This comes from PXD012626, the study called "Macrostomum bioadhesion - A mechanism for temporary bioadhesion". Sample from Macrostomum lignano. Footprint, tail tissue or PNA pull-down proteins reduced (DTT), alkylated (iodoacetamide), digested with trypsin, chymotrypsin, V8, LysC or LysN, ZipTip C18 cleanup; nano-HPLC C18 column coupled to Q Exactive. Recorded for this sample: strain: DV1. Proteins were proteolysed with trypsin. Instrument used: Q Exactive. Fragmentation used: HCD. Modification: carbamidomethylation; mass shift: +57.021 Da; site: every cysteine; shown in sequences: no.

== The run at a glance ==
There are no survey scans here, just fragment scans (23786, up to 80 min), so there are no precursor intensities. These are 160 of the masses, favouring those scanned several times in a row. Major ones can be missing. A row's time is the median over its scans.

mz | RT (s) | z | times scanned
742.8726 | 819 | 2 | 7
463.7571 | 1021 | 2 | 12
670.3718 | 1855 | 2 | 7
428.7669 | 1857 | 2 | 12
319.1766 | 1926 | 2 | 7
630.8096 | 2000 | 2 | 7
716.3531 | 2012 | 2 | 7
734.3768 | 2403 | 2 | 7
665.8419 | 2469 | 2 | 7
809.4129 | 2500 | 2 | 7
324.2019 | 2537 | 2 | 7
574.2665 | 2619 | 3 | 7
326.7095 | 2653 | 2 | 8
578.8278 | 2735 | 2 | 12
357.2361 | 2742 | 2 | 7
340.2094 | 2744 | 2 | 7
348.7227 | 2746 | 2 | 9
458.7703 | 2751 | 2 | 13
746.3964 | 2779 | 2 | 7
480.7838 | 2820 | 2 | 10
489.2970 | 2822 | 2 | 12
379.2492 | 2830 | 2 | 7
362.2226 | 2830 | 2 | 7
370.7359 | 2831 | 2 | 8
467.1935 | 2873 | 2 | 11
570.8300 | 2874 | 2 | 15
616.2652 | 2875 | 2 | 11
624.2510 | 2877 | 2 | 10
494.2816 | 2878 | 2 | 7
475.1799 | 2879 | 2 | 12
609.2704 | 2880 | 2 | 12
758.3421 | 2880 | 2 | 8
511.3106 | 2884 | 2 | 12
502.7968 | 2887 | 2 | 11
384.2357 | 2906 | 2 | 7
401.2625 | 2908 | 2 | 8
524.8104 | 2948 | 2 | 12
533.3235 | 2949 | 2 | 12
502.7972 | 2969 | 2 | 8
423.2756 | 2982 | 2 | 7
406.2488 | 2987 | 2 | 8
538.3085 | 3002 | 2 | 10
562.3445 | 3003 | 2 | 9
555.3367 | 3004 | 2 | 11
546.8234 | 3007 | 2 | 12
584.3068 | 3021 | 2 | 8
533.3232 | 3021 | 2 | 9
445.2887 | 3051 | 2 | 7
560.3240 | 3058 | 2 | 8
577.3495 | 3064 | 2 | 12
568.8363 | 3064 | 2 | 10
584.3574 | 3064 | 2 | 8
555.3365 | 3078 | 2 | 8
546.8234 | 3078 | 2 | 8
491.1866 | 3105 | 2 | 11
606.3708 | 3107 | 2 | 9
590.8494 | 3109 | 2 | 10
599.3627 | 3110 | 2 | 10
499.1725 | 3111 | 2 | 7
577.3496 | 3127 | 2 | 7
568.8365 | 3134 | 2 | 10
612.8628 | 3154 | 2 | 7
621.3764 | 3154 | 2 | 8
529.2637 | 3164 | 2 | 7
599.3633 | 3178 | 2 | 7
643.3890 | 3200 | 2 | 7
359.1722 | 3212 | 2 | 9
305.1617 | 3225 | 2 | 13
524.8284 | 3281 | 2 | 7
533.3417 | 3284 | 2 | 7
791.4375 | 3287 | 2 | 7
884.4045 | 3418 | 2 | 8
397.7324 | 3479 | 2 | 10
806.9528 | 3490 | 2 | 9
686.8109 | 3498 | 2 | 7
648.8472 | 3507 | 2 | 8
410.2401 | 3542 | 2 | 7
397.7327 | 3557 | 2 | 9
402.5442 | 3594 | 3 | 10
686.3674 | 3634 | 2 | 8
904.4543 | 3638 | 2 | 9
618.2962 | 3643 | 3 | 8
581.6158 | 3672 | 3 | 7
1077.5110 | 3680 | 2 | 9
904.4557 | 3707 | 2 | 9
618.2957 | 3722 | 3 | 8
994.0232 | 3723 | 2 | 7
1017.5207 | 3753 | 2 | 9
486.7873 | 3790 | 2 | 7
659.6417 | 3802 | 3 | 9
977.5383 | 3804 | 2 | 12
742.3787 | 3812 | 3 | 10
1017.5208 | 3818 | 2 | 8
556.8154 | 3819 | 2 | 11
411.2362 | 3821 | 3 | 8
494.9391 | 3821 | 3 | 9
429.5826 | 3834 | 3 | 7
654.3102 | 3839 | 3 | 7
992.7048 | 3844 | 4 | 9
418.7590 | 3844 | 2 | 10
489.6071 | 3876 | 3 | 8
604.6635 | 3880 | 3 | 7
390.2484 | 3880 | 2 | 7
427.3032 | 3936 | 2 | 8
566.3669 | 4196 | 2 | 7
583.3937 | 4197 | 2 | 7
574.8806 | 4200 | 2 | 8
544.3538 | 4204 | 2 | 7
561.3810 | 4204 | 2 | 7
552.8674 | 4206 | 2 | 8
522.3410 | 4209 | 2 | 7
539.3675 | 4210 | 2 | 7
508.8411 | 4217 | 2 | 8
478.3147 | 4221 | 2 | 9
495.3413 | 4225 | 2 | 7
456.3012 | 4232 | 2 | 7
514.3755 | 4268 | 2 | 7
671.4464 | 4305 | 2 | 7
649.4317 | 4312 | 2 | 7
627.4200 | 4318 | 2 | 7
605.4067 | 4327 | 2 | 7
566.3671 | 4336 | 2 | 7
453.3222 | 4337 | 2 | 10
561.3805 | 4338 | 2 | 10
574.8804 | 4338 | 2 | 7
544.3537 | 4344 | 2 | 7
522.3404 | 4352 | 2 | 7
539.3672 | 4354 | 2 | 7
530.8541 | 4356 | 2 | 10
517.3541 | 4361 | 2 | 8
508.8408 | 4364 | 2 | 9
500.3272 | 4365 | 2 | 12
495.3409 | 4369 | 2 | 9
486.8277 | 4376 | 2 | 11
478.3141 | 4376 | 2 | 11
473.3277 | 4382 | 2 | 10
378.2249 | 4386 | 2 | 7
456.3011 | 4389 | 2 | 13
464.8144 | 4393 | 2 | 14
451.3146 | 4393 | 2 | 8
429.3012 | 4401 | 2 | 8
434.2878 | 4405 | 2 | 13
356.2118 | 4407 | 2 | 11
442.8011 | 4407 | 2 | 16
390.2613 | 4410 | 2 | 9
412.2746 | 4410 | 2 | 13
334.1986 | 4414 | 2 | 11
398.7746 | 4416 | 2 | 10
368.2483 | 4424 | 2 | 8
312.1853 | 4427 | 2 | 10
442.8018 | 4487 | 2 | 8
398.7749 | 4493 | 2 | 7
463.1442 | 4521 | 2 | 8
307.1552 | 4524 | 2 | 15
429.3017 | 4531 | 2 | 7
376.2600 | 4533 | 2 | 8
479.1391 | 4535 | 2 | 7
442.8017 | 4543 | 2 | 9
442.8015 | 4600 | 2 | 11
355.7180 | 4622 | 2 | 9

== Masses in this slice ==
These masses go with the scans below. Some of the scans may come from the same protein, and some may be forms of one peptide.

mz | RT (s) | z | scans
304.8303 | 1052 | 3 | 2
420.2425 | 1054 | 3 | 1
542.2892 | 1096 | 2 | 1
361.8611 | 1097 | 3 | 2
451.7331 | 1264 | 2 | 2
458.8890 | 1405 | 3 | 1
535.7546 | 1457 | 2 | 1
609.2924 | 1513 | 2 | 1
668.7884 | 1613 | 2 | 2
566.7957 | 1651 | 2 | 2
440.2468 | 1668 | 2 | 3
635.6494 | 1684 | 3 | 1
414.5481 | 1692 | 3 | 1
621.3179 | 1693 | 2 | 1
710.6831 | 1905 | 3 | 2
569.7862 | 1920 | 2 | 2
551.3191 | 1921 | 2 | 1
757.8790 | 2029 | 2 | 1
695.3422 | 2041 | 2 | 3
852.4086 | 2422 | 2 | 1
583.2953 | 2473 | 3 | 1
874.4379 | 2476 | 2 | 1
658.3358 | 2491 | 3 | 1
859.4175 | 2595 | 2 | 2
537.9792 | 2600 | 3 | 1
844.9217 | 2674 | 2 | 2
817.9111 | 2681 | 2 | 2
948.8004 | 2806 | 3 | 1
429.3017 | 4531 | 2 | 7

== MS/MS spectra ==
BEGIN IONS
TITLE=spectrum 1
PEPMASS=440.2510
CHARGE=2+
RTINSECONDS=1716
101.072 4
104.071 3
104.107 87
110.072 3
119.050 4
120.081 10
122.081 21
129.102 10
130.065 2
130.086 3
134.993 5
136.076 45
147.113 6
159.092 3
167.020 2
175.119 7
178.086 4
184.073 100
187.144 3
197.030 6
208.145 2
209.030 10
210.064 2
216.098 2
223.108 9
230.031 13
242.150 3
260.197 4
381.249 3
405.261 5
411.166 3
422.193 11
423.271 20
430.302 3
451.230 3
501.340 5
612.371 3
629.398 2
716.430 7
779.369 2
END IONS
Candidates:
1. YSQAGLLK: 0.99
What each peak is: 101.072 [immonium Q], 129.102 [y1-H2O], 130.086 [y1-NH3], 136.076 [immonium Y], 147.113 [y1], 223.108 [a2], 260.197 [y2], 430.302 [y4], 501.340 [y5], 612.371 [y6-NH3], 629.398 [y6], 716.430 [y7]

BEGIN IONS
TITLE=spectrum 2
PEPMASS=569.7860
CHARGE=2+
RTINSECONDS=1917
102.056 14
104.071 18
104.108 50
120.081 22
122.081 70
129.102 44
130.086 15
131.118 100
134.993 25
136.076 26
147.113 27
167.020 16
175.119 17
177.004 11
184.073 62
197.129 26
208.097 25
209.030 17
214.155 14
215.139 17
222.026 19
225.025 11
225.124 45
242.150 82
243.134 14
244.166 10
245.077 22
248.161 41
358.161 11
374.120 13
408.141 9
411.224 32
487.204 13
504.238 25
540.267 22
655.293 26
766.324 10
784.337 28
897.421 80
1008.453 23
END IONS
Candidates:
1. LQLEDEYTK: 0.99
What each peak is: 102.056 [immonium E], 129.102 [y1-H2O], 130.086 [y1-NH3], 136.076 [immonium Y], 147.113 [y1], 214.155 [a2], 215.139 [int. LE-CO], 225.124 [b2-NH3], 242.150 [b2], 243.134 [int. LE], 245.077 [int. ED], 248.161 [y2], 358.161 [int. LED], 374.120 [int. EDE], 408.141 [int. DEY], 411.224 [y3], 487.204 [int. LEDE], 504.238 [y8-H2O++], 540.267 [y4], 655.293 [y5], 766.324 [y6-H2O], 784.337 [y6], 897.421 [y7], 1008.453 [y8-NH3]

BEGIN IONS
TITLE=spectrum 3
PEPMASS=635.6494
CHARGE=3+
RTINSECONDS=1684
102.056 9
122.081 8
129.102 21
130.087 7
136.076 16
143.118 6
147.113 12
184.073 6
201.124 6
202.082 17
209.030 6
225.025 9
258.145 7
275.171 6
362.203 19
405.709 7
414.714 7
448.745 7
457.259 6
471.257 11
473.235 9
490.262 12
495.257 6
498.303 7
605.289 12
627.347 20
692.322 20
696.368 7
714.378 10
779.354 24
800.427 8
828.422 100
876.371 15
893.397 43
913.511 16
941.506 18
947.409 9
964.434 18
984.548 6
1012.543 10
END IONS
Candidates:
1. LRDLESNLANSSDQSQK: 0.99
What each peak is: 102.056 [immonium E], 129.102 [y1-H2O], 130.087 [y1-NH3], 147.113 [y1], 184.073 [int. SN-H2O], 202.082 [int. SN], 258.145 [y2-NH3], 275.171 [y2], 362.203 [y3], 405.709 [b7-H2O++], 414.714 [b7++], 471.257 [b8++], 473.235 [y4-NH3], 490.262 [y4], 498.303 [b4], 605.289 [y5], 627.347 [b5], 692.322 [y6], 696.368 [b6-H2O], 714.378 [b6], 779.354 [y7], 800.427 [a7], 828.422 [b7], 876.371 [y8-NH3], 893.397 [y8], 913.511 [a8], 941.506 [b8], 947.409 [y9-NH3], 964.434 [y9], 984.548 [a9], 1012.543 [b9]

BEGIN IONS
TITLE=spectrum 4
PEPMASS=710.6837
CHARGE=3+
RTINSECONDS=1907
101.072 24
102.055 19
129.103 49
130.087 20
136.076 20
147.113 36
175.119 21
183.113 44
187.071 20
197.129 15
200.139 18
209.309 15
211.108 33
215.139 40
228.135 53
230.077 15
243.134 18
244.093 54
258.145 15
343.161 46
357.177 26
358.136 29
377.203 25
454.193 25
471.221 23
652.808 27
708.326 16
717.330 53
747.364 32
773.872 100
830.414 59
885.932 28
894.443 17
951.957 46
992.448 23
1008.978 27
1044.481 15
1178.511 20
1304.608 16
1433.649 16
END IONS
Candidates:
1. LNDQLLEEQEQREQTEK: 0.99
What each peak is: 101.072 [immonium Q], 102.055 [immonium E], 129.103 [y1-H2O], 130.087 [y1-NH3], 147.113 [y1], 200.139 [a2], 211.108 [b2-NH3], 215.139 [int. LE-CO], 228.135 [b2], 230.077 [int. ND], 243.134 [int. LE], 244.093 [int. DQ], 258.145 [y2-H2O], 343.161 [b3], 357.177 [int. DQL], 358.136 [int. NDQ], 377.203 [y3], 454.193 [b4-NH3], 471.221 [b4], 652.808 [y10++], 708.326 [y11-H2O++], 717.330 [y11++], 773.872 [y12++], 830.414 [y13++], 885.932 [y14-NH3++], 894.443 [y14++], 951.957 [y15++], 1008.978 [y16++], 1304.608 [y10], 1433.649 [y11]

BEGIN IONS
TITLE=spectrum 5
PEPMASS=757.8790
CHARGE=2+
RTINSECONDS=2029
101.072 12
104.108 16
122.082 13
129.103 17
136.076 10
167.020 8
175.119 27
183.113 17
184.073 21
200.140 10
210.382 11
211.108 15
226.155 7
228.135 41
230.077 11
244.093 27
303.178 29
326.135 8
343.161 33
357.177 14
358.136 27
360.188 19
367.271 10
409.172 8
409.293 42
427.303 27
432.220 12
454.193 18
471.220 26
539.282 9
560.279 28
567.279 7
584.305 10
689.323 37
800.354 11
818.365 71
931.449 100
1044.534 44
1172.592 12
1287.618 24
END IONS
Against scan 4, the neutral mass is about 615.29 Da lighter. Recurring here: that scan's b2, b3 and b4. Shifted by that mass: scan 4's y10 to 689.323 (y5 here), y11 to 818.365 (y6 here).
Candidates:
1. LNDQLLEEQEQR: 0.99
What each peak is: 101.072 [immonium Q], 175.119 [y1], 200.140 [a2], 211.108 [b2-NH3], 228.135 [b2], 230.077 [int. ND], 244.093 [int. DQ], 303.178 [y2], 326.135 [b3-NH3], 343.161 [b3], 357.177 [int. DQL], 358.136 [int. NDQ], 432.220 [y3], 454.193 [b4-NH3], 471.220 [b4], 560.279 [y4], 567.279 [b5-NH3], 584.305 [b5], 689.323 [y5], 800.354 [y6-H2O], 818.365 [y6], 931.449 [y7], 1044.534 [y8], 1172.592 [y9], 1287.618 [y10]

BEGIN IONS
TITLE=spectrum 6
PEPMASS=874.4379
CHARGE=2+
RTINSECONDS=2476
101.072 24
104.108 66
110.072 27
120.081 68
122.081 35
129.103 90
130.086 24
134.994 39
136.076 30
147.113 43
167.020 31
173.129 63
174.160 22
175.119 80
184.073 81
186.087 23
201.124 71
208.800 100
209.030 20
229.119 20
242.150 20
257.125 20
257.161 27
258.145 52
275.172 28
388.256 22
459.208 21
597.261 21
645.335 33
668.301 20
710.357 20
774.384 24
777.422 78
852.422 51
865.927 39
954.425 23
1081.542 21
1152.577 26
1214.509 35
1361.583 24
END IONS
Candidates:
1. TVEELQEQMESLRR: 0.60
2. none of these: 0.40
What each peak is: 101.072 [immonium Q], 173.129 [a2], 175.119 [y1], 201.124 [b2], 459.208 [b4], 645.335 [y10++], 774.384 [y12++], 865.927 [precursor-NH3++]
Likely co-fragmented peptide: DLGSSHASQAMEFLQK/2 at m/z 874.92, with 147.113 [y1], 229.119 [b2], 275.172 [y2], 388.256 [y3], 597.261 [b6], 668.301 [b7], 954.425 [b10], 1081.542 [y9], 1152.577 [y10], 1214.509 [b12], 1361.583 [b13]

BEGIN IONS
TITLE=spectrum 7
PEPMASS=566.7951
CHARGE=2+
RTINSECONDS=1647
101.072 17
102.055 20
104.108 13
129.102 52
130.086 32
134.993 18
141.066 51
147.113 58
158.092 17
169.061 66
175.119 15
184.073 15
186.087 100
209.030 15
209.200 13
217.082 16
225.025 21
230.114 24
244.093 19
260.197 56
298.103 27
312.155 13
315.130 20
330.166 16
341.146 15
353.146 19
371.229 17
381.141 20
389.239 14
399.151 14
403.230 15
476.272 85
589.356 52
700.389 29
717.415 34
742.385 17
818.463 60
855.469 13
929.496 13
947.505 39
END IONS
Candidates:
1. ANETQISELK: 0.99
What each peak is: 101.072 [immonium Q], 102.055 [immonium E], 129.102 [y1-H2O], 130.086 [y1-NH3], 147.113 [y1], 158.092 [a2], 169.061 [b2-NH3], 186.087 [b2], 217.082 [int. SE], 230.114 [int. TQ], 244.093 [int. NE], 260.197 [y2], 298.103 [b3-NH3], 312.155 [int. ISE-H2O], 315.130 [b3], 330.166 [int. ISE], 371.229 [y3-H2O], 389.239 [y3], 399.151 [b4-NH3], 476.272 [y4], 589.356 [y5], 700.389 [y6-NH3], 717.415 [y6], 818.463 [y7], 929.496 [y8-H2O], 947.505 [y8]

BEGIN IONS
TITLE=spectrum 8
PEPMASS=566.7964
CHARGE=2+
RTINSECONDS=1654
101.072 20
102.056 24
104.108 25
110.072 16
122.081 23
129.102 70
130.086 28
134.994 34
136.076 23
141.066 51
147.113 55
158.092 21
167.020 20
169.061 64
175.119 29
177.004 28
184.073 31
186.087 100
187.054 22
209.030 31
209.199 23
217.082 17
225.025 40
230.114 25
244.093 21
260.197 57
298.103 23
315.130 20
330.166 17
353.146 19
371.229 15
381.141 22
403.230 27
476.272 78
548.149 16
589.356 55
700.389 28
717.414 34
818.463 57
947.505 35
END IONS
The same precursor as scan 7 and at about the same time. Shared peaks include scan 7's b3, y1, y2, y4, y5, y6, y7 and y8.
Candidates:
1. ANETQISELK: 0.99
What each peak is: 101.072 [immonium Q], 102.056 [immonium E], 129.102 [y1-H2O], 130.086 [y1-NH3], 147.113 [y1], 158.092 [a2], 169.061 [b2-NH3], 186.087 [b2], 217.082 [int. SE], 230.114 [int. TQ], 244.093 [int. NE], 260.197 [y2], 298.103 [b3-NH3], 315.130 [b3], 330.166 [int. ISE], 371.229 [y3-H2O], 476.272 [y4], 589.356 [y5], 700.389 [y6-NH3], 717.414 [y6], 818.463 [y7], 947.505 [y8]

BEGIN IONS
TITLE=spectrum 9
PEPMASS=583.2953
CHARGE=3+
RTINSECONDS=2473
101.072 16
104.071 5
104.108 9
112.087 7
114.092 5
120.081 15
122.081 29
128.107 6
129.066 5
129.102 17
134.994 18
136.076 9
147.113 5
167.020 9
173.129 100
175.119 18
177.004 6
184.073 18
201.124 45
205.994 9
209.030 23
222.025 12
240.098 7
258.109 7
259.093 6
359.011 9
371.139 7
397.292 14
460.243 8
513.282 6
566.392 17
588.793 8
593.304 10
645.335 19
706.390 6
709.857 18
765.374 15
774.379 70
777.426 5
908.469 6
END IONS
Candidates:
1. TVEELQEQMESLRR: 0.90
What each peak is: 101.072 [immonium Q], 112.087 [immonium R-NH3], 173.129 [a2], 175.119 [y1], 201.124 [b2], 240.098 [int. QE-H2O], 258.109 [int. QE], 259.093 [int. EE], 460.243 [y7++], 588.793 [y9++], 645.335 [y10++], 709.857 [y11++], 765.374 [y12-H2O++], 774.379 [y12++]

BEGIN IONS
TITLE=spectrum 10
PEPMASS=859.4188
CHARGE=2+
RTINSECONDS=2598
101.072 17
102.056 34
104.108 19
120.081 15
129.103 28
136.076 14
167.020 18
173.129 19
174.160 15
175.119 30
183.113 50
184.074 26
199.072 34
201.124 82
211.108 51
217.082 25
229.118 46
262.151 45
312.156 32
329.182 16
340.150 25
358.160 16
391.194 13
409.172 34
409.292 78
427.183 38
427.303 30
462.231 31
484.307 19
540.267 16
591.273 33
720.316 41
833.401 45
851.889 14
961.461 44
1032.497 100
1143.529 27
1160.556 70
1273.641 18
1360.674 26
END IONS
Candidates:
1. EVESLQAQLEEAESR: 0.99
What each peak is: 101.072 [immonium Q], 102.056 [a1], 175.119 [y1], 199.072 [int. ES-H2O], 201.124 [a2], 211.108 [b2-H2O], 217.082 [int. ES], 229.118 [b2], 262.151 [y2], 329.182 [int. SLQ], 340.150 [b3-H2O], 358.160 [b3], 391.194 [y3], 427.183 [b4-H2O], 462.231 [y4], 540.267 [b5-H2O], 591.273 [y5], 720.316 [y6], 833.401 [y7], 961.461 [y8], 1032.497 [y9], 1143.529 [y10-NH3], 1160.556 [y10], 1273.641 [y11], 1360.674 [y12]

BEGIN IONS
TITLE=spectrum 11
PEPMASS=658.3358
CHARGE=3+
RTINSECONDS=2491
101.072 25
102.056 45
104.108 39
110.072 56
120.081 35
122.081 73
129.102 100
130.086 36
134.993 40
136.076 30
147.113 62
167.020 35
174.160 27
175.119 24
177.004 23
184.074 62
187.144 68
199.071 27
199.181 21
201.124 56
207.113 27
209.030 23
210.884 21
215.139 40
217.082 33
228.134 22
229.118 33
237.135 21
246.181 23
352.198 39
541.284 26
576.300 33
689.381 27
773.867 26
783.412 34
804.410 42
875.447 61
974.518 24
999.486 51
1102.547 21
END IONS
Candidates:
1. QRQQLESEVADLSNEVK: 0.99
What each peak is: 101.072 [a1], 102.056 [immonium E], 129.102 [y1-H2O], 130.086 [y1-NH3], 147.113 [y1], 246.181 [y2], 541.284 [b4], 576.300 [y5], 689.381 [y6], 783.412 [b6], 804.410 [y7], 875.447 [y8], 974.518 [y9], 999.486 [b8]

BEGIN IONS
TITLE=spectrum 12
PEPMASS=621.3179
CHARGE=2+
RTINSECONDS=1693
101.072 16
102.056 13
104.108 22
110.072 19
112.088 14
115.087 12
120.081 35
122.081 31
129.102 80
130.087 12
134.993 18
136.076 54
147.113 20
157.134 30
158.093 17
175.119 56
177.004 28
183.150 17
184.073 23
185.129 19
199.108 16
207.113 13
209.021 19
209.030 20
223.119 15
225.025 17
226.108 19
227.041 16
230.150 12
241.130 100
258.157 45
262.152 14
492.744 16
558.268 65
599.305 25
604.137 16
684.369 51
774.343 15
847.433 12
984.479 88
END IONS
Candidates:
1. TRPLTDYYGR: 0.99
What each peak is: 112.088 [immonium R-NH3], 136.076 [immonium Y], 158.093 [y1-NH3], 175.119 [y1], 241.130 [b2-NH3], 258.157 [b2], 492.744 [y8++], 558.268 [y4], 684.369 [b6], 774.343 [y6], 847.433 [b7], 984.479 [y8]

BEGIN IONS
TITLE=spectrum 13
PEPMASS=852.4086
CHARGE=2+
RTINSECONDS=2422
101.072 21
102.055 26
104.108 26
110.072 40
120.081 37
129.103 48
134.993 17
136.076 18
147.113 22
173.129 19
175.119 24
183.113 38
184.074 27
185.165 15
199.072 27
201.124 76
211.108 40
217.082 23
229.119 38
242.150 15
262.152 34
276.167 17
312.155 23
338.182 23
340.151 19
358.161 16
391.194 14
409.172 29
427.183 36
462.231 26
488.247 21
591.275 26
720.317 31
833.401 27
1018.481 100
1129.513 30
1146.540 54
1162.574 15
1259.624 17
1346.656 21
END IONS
Candidates:
1. EVESLQGQLEEAESR: 0.99
What each peak is: 101.072 [immonium Q], 102.055 [a1], 175.119 [y1], 199.072 [int. ES-H2O], 201.124 [a2], 211.108 [b2-H2O], 217.082 [int. ES], 229.119 [b2], 242.150 [int. LQ], 262.152 [y2], 340.151 [b3-H2O], 358.161 [b3], 391.194 [y3], 427.183 [b4-H2O], 462.231 [y4], 591.275 [y5], 720.317 [y6], 833.401 [y7], 1018.481 [y9], 1129.513 [y10-NH3], 1146.540 [y10], 1259.624 [y11], 1346.656 [y12]

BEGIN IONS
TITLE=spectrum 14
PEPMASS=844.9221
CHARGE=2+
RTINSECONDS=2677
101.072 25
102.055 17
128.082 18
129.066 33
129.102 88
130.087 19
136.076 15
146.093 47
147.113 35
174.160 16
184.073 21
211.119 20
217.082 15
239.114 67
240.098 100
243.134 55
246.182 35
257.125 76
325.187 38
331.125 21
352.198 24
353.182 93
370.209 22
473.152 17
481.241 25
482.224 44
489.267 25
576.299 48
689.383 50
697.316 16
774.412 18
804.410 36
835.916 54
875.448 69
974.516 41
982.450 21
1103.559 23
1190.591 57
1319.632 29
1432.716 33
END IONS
Compared with scan 11, the neutral mass is about 284.16 Da lighter. The peaks in common include that scan's y1, y2, y5, y6, y7, y8 and y9. Shifted by that mass: that scan's b4 to 257.125 (b2 here).
Candidates:
1. QQLESEVADLSNEVK: 0.99
What each peak is: 101.072 [a1], 102.055 [immonium E], 129.102 [y1-H2O], 130.087 [y1-NH3], 147.113 [y1], 217.082 [int. ES], 239.114 [b2-H2O], 240.098 [b2-NH3], 243.134 [int. LE], 246.182 [y2], 257.125 [b2], 331.125 [int. SNE], 352.198 [b3-H2O], 353.182 [b3-NH3], 370.209 [b3], 481.241 [b4-H2O], 482.224 [b4-NH3], 489.267 [y4], 576.299 [y5], 689.383 [y6], 697.316 [b6-H2O], 804.410 [y7], 835.916 [precursor-H2O++], 875.448 [y8], 974.516 [y9], 982.450 [b9-H2O], 1103.559 [y10], 1190.591 [y11], 1319.632 [y12], 1432.716 [y13]

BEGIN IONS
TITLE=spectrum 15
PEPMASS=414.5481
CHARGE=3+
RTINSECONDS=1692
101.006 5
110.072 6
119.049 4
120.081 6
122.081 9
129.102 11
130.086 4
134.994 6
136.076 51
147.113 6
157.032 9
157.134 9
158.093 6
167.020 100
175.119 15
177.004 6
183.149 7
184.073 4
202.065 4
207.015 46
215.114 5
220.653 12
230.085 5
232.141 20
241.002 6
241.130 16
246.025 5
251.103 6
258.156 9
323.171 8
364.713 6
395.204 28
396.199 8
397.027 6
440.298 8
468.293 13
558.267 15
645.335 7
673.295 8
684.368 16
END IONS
The same neutral mass as scan 12, at another charge and at about the same time. Recurring here: that scan's b2, b6, y1 and y4.
Candidates:
1. TRPLTDYYGR: 0.99
What each peak is: 136.076 [immonium Y], 158.093 [y1-NH3], 175.119 [y1], 215.114 [y2-NH3], 232.141 [y2], 241.130 [b2-NH3], 258.156 [b2], 395.204 [y3], 440.298 [a4], 468.293 [b4], 558.267 [y4], 673.295 [y5], 684.368 [b6]

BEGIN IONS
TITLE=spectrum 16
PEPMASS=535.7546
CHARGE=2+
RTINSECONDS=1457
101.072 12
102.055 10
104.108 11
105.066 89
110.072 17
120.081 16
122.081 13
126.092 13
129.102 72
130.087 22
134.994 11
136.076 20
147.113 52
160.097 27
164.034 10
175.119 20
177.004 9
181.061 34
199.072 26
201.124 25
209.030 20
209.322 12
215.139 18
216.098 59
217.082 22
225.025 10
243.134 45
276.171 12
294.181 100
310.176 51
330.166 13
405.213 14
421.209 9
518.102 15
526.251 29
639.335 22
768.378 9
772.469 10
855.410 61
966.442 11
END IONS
Candidates:
1. SQSELSEYK: 0.98
What each peak is: 101.072 [immonium Q], 102.055 [immonium E], 129.102 [y1-H2O], 130.087 [y1-NH3], 136.076 [immonium Y], 147.113 [y1], 199.072 [b2-NH3], 216.098 [b2], 310.176 [y2], 330.166 [int. SEL], 421.209 [y3-H2O], 526.251 [y4], 639.335 [y5], 768.378 [y6], 855.410 [y7], 966.442 [y8-NH3]

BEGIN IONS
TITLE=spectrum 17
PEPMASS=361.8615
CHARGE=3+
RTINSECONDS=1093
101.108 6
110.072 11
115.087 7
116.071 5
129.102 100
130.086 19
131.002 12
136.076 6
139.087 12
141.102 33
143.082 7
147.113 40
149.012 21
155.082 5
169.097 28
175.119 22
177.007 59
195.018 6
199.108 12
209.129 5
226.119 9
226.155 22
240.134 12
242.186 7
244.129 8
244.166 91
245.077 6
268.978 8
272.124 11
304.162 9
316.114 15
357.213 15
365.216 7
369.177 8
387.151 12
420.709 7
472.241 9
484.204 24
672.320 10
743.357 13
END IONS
Candidates:
1. PAAEDIKDPK: 0.99
What each peak is: 101.108 [immonium K], 129.102 [y1-H2O], 130.086 [y1-NH3], 141.102 [a2], 147.113 [y1], 169.097 [b2], 226.155 [y2-H2O], 240.134 [b3], 244.166 [y2], 272.124 [int. AAE], 316.114 [int. AED], 357.213 [int. DIK], 369.177 [b4], 387.151 [int. AAED], 420.709 [b8++], 472.241 [int. DIKD], 484.204 [b5]

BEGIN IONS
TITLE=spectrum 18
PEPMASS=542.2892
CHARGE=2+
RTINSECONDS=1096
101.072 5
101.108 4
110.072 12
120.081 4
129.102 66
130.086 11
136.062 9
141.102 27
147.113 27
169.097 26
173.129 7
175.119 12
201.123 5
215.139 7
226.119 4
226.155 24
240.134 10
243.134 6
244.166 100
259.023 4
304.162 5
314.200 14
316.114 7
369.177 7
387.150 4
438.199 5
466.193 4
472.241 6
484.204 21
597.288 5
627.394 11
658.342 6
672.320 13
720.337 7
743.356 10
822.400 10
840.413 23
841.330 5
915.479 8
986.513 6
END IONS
Same neutral mass as scan 17, at another charge and at about the same time. The peaks in common include scan 17's b2, b3, b4, b5, y1 and y2.
Candidates:
1. PAAEDIKDPK: 0.99
What each peak is: 101.108 [immonium K], 129.102 [y1-H2O], 130.086 [y1-NH3], 141.102 [a2], 147.113 [y1], 169.097 [b2], 226.155 [y2-H2O], 240.134 [b3], 244.166 [y2], 316.114 [int. AED], 369.177 [b4], 387.150 [int. AAED], 466.193 [b5-H2O], 472.241 [int. DIKD], 484.204 [b5], 597.288 [b6], 822.400 [b8-H2O], 840.413 [b8], 915.479 [y8], 986.513 [y9]

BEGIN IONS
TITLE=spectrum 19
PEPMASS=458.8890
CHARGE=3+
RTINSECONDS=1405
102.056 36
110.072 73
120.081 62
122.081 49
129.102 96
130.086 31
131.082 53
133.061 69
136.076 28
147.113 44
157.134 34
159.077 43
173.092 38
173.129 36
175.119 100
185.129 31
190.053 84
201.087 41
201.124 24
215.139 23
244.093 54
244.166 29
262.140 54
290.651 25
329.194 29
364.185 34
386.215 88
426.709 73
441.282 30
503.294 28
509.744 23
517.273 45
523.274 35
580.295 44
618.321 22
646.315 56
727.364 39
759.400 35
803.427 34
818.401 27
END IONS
Candidates:
1. DQLAEAEDAREK: 0.90
What each peak is: 102.056 [immonium E], 129.102 [y1-H2O], 130.086 [y1-NH3], 147.113 [y1], 244.093 [b2], 503.294 [y4], 509.744 [y9++], 618.321 [y5], 818.401 [y7]

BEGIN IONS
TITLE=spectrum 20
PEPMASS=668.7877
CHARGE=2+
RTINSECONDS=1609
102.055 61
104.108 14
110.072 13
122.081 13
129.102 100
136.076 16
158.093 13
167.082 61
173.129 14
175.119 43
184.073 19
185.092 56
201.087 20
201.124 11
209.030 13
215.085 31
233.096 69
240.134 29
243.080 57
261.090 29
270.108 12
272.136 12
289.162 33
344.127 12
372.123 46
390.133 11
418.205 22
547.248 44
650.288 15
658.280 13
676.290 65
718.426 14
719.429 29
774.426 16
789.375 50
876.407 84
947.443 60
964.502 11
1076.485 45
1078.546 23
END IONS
Candidates:
1. EMEASLEEENR: 0.99
What each peak is: 102.055 [a1], 158.093 [y1-NH3], 173.129 [int. SL-CO], 175.119 [y1], 201.087 [int. EA], 201.124 [int. SL], 233.096 [a2], 243.080 [b2-H2O], 261.090 [b2], 272.136 [y2-NH3], 289.162 [y2], 372.123 [b3-H2O], 390.133 [b3], 418.205 [y3], 547.248 [y4], 658.280 [y5-H2O], 676.290 [y5], 789.375 [y6], 876.407 [y7], 947.443 [y8], 1076.485 [y9]

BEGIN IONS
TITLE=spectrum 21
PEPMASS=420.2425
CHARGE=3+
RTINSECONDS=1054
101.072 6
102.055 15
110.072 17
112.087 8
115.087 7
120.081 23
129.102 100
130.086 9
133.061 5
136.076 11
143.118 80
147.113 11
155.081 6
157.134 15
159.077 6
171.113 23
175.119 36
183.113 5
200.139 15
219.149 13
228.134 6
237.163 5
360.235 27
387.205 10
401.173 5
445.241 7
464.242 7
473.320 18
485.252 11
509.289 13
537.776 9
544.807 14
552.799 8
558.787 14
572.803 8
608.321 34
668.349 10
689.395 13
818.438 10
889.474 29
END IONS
Candidates:
1. AVAKAESELGKR: 0.99
What each peak is: 102.055 [immonium E], 112.087 [immonium R-NH3], 143.118 [a2], 171.113 [b2], 175.119 [y1], 200.139 [int. AK], 237.163 [y4++], 360.235 [y3], 445.241 [y8++], 473.320 [y4], 509.289 [y9++], 544.807 [y10++], 689.395 [y6], 818.438 [y7], 889.474 [y8]

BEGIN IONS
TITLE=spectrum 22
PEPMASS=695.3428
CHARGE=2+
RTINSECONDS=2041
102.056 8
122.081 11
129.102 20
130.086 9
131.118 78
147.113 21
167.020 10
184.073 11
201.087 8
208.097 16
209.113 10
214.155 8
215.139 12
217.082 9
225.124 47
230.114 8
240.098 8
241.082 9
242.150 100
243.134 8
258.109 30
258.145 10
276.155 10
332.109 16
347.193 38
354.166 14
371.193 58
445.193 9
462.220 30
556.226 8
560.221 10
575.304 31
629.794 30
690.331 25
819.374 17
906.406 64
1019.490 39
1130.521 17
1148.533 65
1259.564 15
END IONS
Candidates:
1. IQELSEDLDAEK: 0.99
What each peak is: 102.056 [immonium E], 129.102 [y1-H2O], 130.086 [y1-NH3], 147.113 [y1], 201.087 [int. AE], 214.155 [a2], 215.139 [int. EL-CO], 217.082 [int. SE], 225.124 [b2-NH3], 230.114 [int. QE-CO], 240.098 [int. QE-H2O], 242.150 [b2], 243.134 [int. EL], 258.109 [int. QE], 258.145 [y2-H2O], 276.155 [y2], 332.109 [int. SED], 347.193 [y3], 354.166 [b3-NH3], 371.193 [b3], 445.193 [y4-NH3], 462.220 [y4], 575.304 [y5], 629.794 [y11-H2O++], 690.331 [y6], 819.374 [y7], 906.406 [y8], 1019.490 [y9], 1130.521 [y10-H2O], 1148.533 [y10], 1259.564 [y11-NH3]

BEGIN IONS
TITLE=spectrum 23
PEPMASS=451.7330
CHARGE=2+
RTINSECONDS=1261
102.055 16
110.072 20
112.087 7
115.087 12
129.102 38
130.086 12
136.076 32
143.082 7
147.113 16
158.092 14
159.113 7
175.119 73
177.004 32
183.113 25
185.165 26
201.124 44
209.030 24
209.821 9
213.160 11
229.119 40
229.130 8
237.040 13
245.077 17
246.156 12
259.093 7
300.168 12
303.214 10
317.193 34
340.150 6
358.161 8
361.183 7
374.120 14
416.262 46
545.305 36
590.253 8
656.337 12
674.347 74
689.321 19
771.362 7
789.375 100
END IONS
Candidates:
1. IDEEVAAR: 0.99
What each peak is: 102.055 [immonium E], 112.087 [immonium R-NH3], 115.087 [int. AA-CO], 143.082 [int. AA], 158.092 [y1-NH3], 175.119 [y1], 201.124 [a2], 229.119 [b2], 229.130 [y2-NH3], 245.077 [int. DE], 246.156 [y2], 259.093 [int. EE], 300.168 [y3-NH3], 317.193 [y3], 340.150 [b3-H2O], 358.161 [b3], 374.120 [int. DEE], 416.262 [y4], 545.305 [y5], 656.337 [y6-H2O], 674.347 [y6], 771.362 [y7-H2O], 789.375 [y7]

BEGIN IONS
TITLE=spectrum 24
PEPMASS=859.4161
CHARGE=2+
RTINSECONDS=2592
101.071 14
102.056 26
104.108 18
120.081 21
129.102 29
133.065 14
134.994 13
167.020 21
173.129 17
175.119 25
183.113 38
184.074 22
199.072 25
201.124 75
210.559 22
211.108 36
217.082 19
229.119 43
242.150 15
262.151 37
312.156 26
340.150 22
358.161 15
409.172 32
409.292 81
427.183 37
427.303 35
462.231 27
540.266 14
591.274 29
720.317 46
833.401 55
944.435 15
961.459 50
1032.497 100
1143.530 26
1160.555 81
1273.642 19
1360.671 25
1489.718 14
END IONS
Same precursor as scan 10 and at about the same time. Shared peaks include scan 10's y5, y6, y7, y8, y9, y10, y11 and y12.
Candidates:
1. EVESLQAQLEEAESR: 0.99
What each peak is: 101.071 [immonium Q], 102.056 [a1], 175.119 [y1], 199.072 [int. ES-H2O], 201.124 [a2], 211.108 [b2-H2O], 217.082 [int. ES], 229.119 [b2], 242.150 [int. LQ], 262.151 [y2], 340.150 [b3-H2O], 358.161 [b3], 427.183 [b4-H2O], 462.231 [y4], 540.266 [b5-H2O], 591.274 [y5], 720.317 [y6], 833.401 [y7], 944.435 [y8-NH3], 961.459 [y8], 1032.497 [y9], 1143.530 [y10-NH3], 1160.555 [y10], 1273.642 [y11], 1360.671 [y12], 1489.718 [y13]

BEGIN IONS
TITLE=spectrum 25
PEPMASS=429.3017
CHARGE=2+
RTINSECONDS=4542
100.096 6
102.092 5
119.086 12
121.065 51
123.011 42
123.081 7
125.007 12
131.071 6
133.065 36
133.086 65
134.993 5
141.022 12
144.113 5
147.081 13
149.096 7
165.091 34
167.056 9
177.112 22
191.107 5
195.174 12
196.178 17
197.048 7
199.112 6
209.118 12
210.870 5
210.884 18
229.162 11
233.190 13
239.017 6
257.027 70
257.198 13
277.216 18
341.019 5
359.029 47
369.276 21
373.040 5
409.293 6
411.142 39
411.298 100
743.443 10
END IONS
Candidates: no confident match

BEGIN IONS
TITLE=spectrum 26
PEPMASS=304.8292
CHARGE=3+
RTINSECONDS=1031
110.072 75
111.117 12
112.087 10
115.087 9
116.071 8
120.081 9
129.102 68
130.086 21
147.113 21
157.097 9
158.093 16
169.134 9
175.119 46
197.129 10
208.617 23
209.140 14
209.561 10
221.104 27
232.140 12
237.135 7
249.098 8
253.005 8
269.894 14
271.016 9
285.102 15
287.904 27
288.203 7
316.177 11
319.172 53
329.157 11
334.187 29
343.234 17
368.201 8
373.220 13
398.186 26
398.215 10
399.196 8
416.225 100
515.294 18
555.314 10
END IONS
Candidates:
1. LM(ox)HVPSGR: 0.99
What each peak is: 110.072 [immonium H], 112.087 [immonium R-NH3], 158.093 [y1-NH3], 175.119 [y1], 197.129 [b2-CH4SO], 208.617 [y4++], 209.140 [int. HV-CO], 232.140 [y2], 237.135 [int. HV], 285.102 [int. M(ox)H], 319.172 [y3], 334.187 [b3-CH4SO], 398.186 [b3], 398.215 [y4-H2O], 399.196 [y4-NH3], 416.225 [y4], 515.294 [y5]

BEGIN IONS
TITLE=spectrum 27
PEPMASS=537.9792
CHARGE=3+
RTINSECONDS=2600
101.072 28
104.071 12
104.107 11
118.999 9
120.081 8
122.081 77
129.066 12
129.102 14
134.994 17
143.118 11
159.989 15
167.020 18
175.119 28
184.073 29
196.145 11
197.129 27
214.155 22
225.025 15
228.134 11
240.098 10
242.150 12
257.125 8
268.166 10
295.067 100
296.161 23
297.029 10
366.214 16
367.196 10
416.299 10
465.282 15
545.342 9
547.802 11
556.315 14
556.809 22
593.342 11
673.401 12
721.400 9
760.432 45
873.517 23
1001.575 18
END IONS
Candidates:
1. QLAAVQQLSQELKR: 0.99
What each peak is: 101.072 [a1], 175.119 [y1], 214.155 [a2], 228.134 [int. VQ], 242.150 [b2], 257.125 [int. QQ], 296.161 [b3-NH3], 366.214 [b4-H2O], 367.196 [b4-NH3], 416.299 [y3], 465.282 [b5-H2O], 545.342 [y4], 556.315 [y9-H2O++], 556.809 [y9-NH3++], 593.342 [b6-H2O], 673.401 [y5], 721.400 [b7-H2O], 760.432 [y6], 873.517 [y7], 1001.575 [y8]

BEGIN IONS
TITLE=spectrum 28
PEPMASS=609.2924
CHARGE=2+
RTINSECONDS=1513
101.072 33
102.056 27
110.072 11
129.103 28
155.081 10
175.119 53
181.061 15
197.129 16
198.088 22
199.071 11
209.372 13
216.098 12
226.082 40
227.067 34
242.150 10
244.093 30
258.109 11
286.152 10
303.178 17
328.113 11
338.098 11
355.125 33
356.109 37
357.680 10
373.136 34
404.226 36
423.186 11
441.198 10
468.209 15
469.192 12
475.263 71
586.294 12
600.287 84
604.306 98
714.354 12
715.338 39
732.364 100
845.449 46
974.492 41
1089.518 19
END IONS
Candidates:
1. QDELQEATQR: 0.99
What each peak is: 101.072 [a1], 102.056 [immonium E], 175.119 [y1], 216.098 [a2], 226.082 [b2-H2O], 227.067 [b2-NH3], 242.150 [int. LQ], 244.093 [b2], 258.109 [int. QE], 286.152 [y2-NH3], 303.178 [y2], 355.125 [b3-H2O], 356.109 [b3-NH3], 357.680 [y6-H2O++], 373.136 [b3], 404.226 [y3], 468.209 [b4-H2O], 469.192 [b4-NH3], 475.263 [y4], 586.294 [y5-H2O], 600.287 [precursor-H2O++], 604.306 [y5], 714.354 [y6-H2O], 715.338 [y6-NH3], 732.364 [y6], 845.449 [y7], 974.492 [y8], 1089.518 [y9]

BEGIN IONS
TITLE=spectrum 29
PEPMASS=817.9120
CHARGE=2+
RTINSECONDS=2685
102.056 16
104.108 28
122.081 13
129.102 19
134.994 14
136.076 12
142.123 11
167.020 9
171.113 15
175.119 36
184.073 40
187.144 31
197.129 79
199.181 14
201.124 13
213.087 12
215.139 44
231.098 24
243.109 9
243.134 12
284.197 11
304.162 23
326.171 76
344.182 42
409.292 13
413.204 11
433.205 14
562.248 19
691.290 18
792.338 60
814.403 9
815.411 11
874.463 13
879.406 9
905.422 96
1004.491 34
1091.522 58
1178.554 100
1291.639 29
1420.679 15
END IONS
Candidates:
1. LTELSSVLTEEEER: 0.99
What each peak is: 102.056 [immonium E], 175.119 [y1], 187.144 [a2], 197.129 [b2-H2O], 201.124 [int. LS], 213.087 [int. TE-H2O], 215.139 [b2], 231.098 [int. TE], 243.134 [int. EL], 304.162 [y2], 326.171 [b3-H2O], 344.182 [b3], 433.205 [y3], 562.248 [y4], 691.290 [y5], 792.338 [y6], 905.422 [y7], 1004.491 [y8], 1091.522 [y9], 1178.554 [y10], 1291.639 [y11], 1420.679 [y12]

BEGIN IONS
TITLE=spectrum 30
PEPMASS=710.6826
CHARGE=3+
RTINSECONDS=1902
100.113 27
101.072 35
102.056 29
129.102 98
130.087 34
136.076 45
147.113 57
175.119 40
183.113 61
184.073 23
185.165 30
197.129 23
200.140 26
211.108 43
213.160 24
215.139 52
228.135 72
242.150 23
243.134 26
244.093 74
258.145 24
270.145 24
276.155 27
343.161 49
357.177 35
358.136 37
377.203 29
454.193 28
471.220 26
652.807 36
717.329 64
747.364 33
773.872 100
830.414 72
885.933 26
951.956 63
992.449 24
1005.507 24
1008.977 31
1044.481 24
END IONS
Same precursor as scan 4 and at about the same time. Recurring here: scan 4's y1, y3, y10++, y11++, y12++, y13++, y15++ and y16++.
Candidates:
1. LNDQLLEEQEQREQTEK: 0.99
What each peak is: 101.072 [immonium Q], 102.056 [immonium E], 129.102 [y1-H2O], 130.087 [y1-NH3], 147.113 [y1], 200.140 [a2], 211.108 [b2-NH3], 215.139 [int. LE-CO], 228.135 [b2], 242.150 [int. QL], 243.134 [int. LE], 244.093 [int. DQ], 258.145 [y2-H2O], 276.155 [y2], 343.161 [b3], 357.177 [int. DQL], 358.136 [int. NDQ], 377.203 [y3], 454.193 [b4-NH3], 471.220 [b4], 652.807 [y10++], 717.329 [y11++], 773.872 [y12++], 830.414 [y13++], 885.933 [y14-NH3++], 951.956 [y15++], 1008.977 [y16++]

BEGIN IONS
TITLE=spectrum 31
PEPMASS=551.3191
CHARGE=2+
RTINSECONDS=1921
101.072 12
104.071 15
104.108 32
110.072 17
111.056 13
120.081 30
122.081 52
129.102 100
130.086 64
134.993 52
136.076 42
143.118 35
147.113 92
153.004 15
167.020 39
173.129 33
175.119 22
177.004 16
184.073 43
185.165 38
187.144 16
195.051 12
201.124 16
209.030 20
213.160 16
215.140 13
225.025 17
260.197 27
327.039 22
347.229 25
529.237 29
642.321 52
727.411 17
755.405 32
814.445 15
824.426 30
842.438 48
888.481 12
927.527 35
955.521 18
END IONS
Candidates:
1. RNEELLSLK: 0.99
What each peak is: 129.102 [y1-H2O], 130.086 [y1-NH3], 147.113 [y1], 260.197 [y2], 347.229 [y3], 529.237 [b4], 642.321 [b5], 727.411 [a6], 755.405 [b6], 814.445 [a7], 824.426 [b7-H2O], 842.438 [b7], 927.527 [a8], 955.521 [b8]

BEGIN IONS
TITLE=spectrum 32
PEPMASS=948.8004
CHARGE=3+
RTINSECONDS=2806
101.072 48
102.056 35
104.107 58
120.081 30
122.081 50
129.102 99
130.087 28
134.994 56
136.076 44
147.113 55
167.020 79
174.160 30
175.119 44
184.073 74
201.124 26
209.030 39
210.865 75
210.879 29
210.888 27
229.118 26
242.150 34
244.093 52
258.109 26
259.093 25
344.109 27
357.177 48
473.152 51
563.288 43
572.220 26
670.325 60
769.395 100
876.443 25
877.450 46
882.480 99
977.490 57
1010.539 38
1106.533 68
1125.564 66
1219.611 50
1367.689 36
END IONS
Candidates:
1. REQQQVIQDLEEQ(deam)LETSEEQKQK: 0.65
2. REQQQVIQDLEEQLETSEEQKQK via the M+1 peak: 0.25
Either deamidation, or the instrument picked a heavier isotope.
What each peak is (first sequence): 101.072 [immonium Q], 102.056 [immonium E], 129.102 [y1-H2O], 130.087 [y1-NH3], 147.113 [y1], 357.177 [int. IQD], 563.288 [b9++], 670.325 [b5], 769.395 [b6], 876.443 [y7], 882.480 [b7], 977.490 [y8], 1010.539 [b8], 1106.533 [y9], 1125.564 [b9], 1219.611 [y10], 1367.689 [b11]

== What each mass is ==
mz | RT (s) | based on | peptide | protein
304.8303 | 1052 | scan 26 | LM(ox)HVPSGR | ADK_lid domain-containing protein (A0A1I8J1K1)
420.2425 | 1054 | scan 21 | AVAKAESELGKR | ADK_lid domain-containing protein (A0A1I8J1K1)
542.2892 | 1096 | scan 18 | PAAEDIKDPK | ADK_lid domain-containing protein (A0A1I8J1K1)
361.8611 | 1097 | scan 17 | PAAEDIKDPK | ADK_lid domain-containing protein (A0A1I8J1K1)
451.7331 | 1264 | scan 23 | IDEEVAAR | Paramyosin (A0A1I8I3Y4)
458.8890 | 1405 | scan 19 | DQLAEAEDAREK | Paramyosin (A0A1I8I3Y4)
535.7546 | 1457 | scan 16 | SQSELSEYK | Paramyosin (A0A1I8I3Y4)
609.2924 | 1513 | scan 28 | QDELQEATQR | a variant or close relative of Paramyosin (A0A1I8I3Y4)
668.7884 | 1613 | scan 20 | EMEASLEEENR | Paramyosin (A0A1I8I3Y4)
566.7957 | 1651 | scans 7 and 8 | ANETQISELK | Paramyosin (A0A1I8I3Y4)
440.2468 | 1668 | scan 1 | YSQAGLLK | ADK_lid domain-containing protein (A0A1I8J1K1)
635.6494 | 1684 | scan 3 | LRDLESNLANSSDQSQK | Paramyosin (A0A1I8I3Y4)
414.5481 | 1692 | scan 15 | TRPLTDYYGR | ADK_lid domain-containing protein (A0A1I8J1K1)
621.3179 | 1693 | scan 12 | TRPLTDYYGR | ADK_lid domain-containing protein (A0A1I8J1K1)
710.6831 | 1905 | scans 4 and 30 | LNDQLLEEQEQREQTEK | Paramyosin (A0A1I8I3Y4)
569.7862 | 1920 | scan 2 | LQLEDEYTK | Paramyosin (A0A1I8I3Y4)
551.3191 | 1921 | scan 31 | RNEELLSLK | Paramyosin (A0A1I8I3Y4)
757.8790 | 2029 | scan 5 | LNDQLLEEQEQR | Paramyosin (A0A1I8I3Y4)
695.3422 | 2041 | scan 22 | IQELSEDLDAEK | Paramyosin (A0A1I8I3Y4)
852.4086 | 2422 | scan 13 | EVESLQGQLEEAESR | a variant or close relative of Paramyosin (A0A1I8I3Y4)
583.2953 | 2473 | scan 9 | TVEELQEQMESLRR | Paramyosin (A0A1I8I3Y4)
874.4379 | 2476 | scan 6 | TVEELQEQMESLRR (uncertain) | Paramyosin (A0A1I8I3Y4), if the peptide is right
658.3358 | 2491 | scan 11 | QRQQLESEVADLSNEVK | Paramyosin (A0A1I8I3Y4)
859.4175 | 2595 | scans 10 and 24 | EVESLQAQLEEAESR | Paramyosin (A0A1I8I3Y4)
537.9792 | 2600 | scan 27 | QLAAVQQLSQELKR | Paramyosin (A0A1I8I3Y4)
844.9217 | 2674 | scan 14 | QQLESEVADLSNEVK | Paramyosin (A0A1I8I3Y4)
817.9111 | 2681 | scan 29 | LTELSSVLTEEEER | Paramyosin (A0A1I8I3Y4)
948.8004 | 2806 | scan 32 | REQQQVIQDLEEQ(deam)LETSEEQKQK (uncertain) | Paramyosin (A0A1I8I3Y4)
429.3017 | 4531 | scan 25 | likely an ethoxylated polymer, one of a series with steps of C2H4O | -

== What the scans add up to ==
- Scans 1, 12, 15, 17, 18, 21 and 26: 5 peptides of ADK_lid domain-containing protein (A0A1I8J1K1). These scans cover residues 6-15, 204-211, 356-367, 447-454 and 531-540 of its 567 residues.
- Scans 2, 3, 4, 5, 7, 8, 9, 10, 11, 13, 14, 16, 19, 20, 22, 23, 24, 27, 28, 29, 30, 31 and 32: 20 peptides of Paramyosin (A0A1I8I3Y4) or of its close relatives. Scan 6 may belong here too.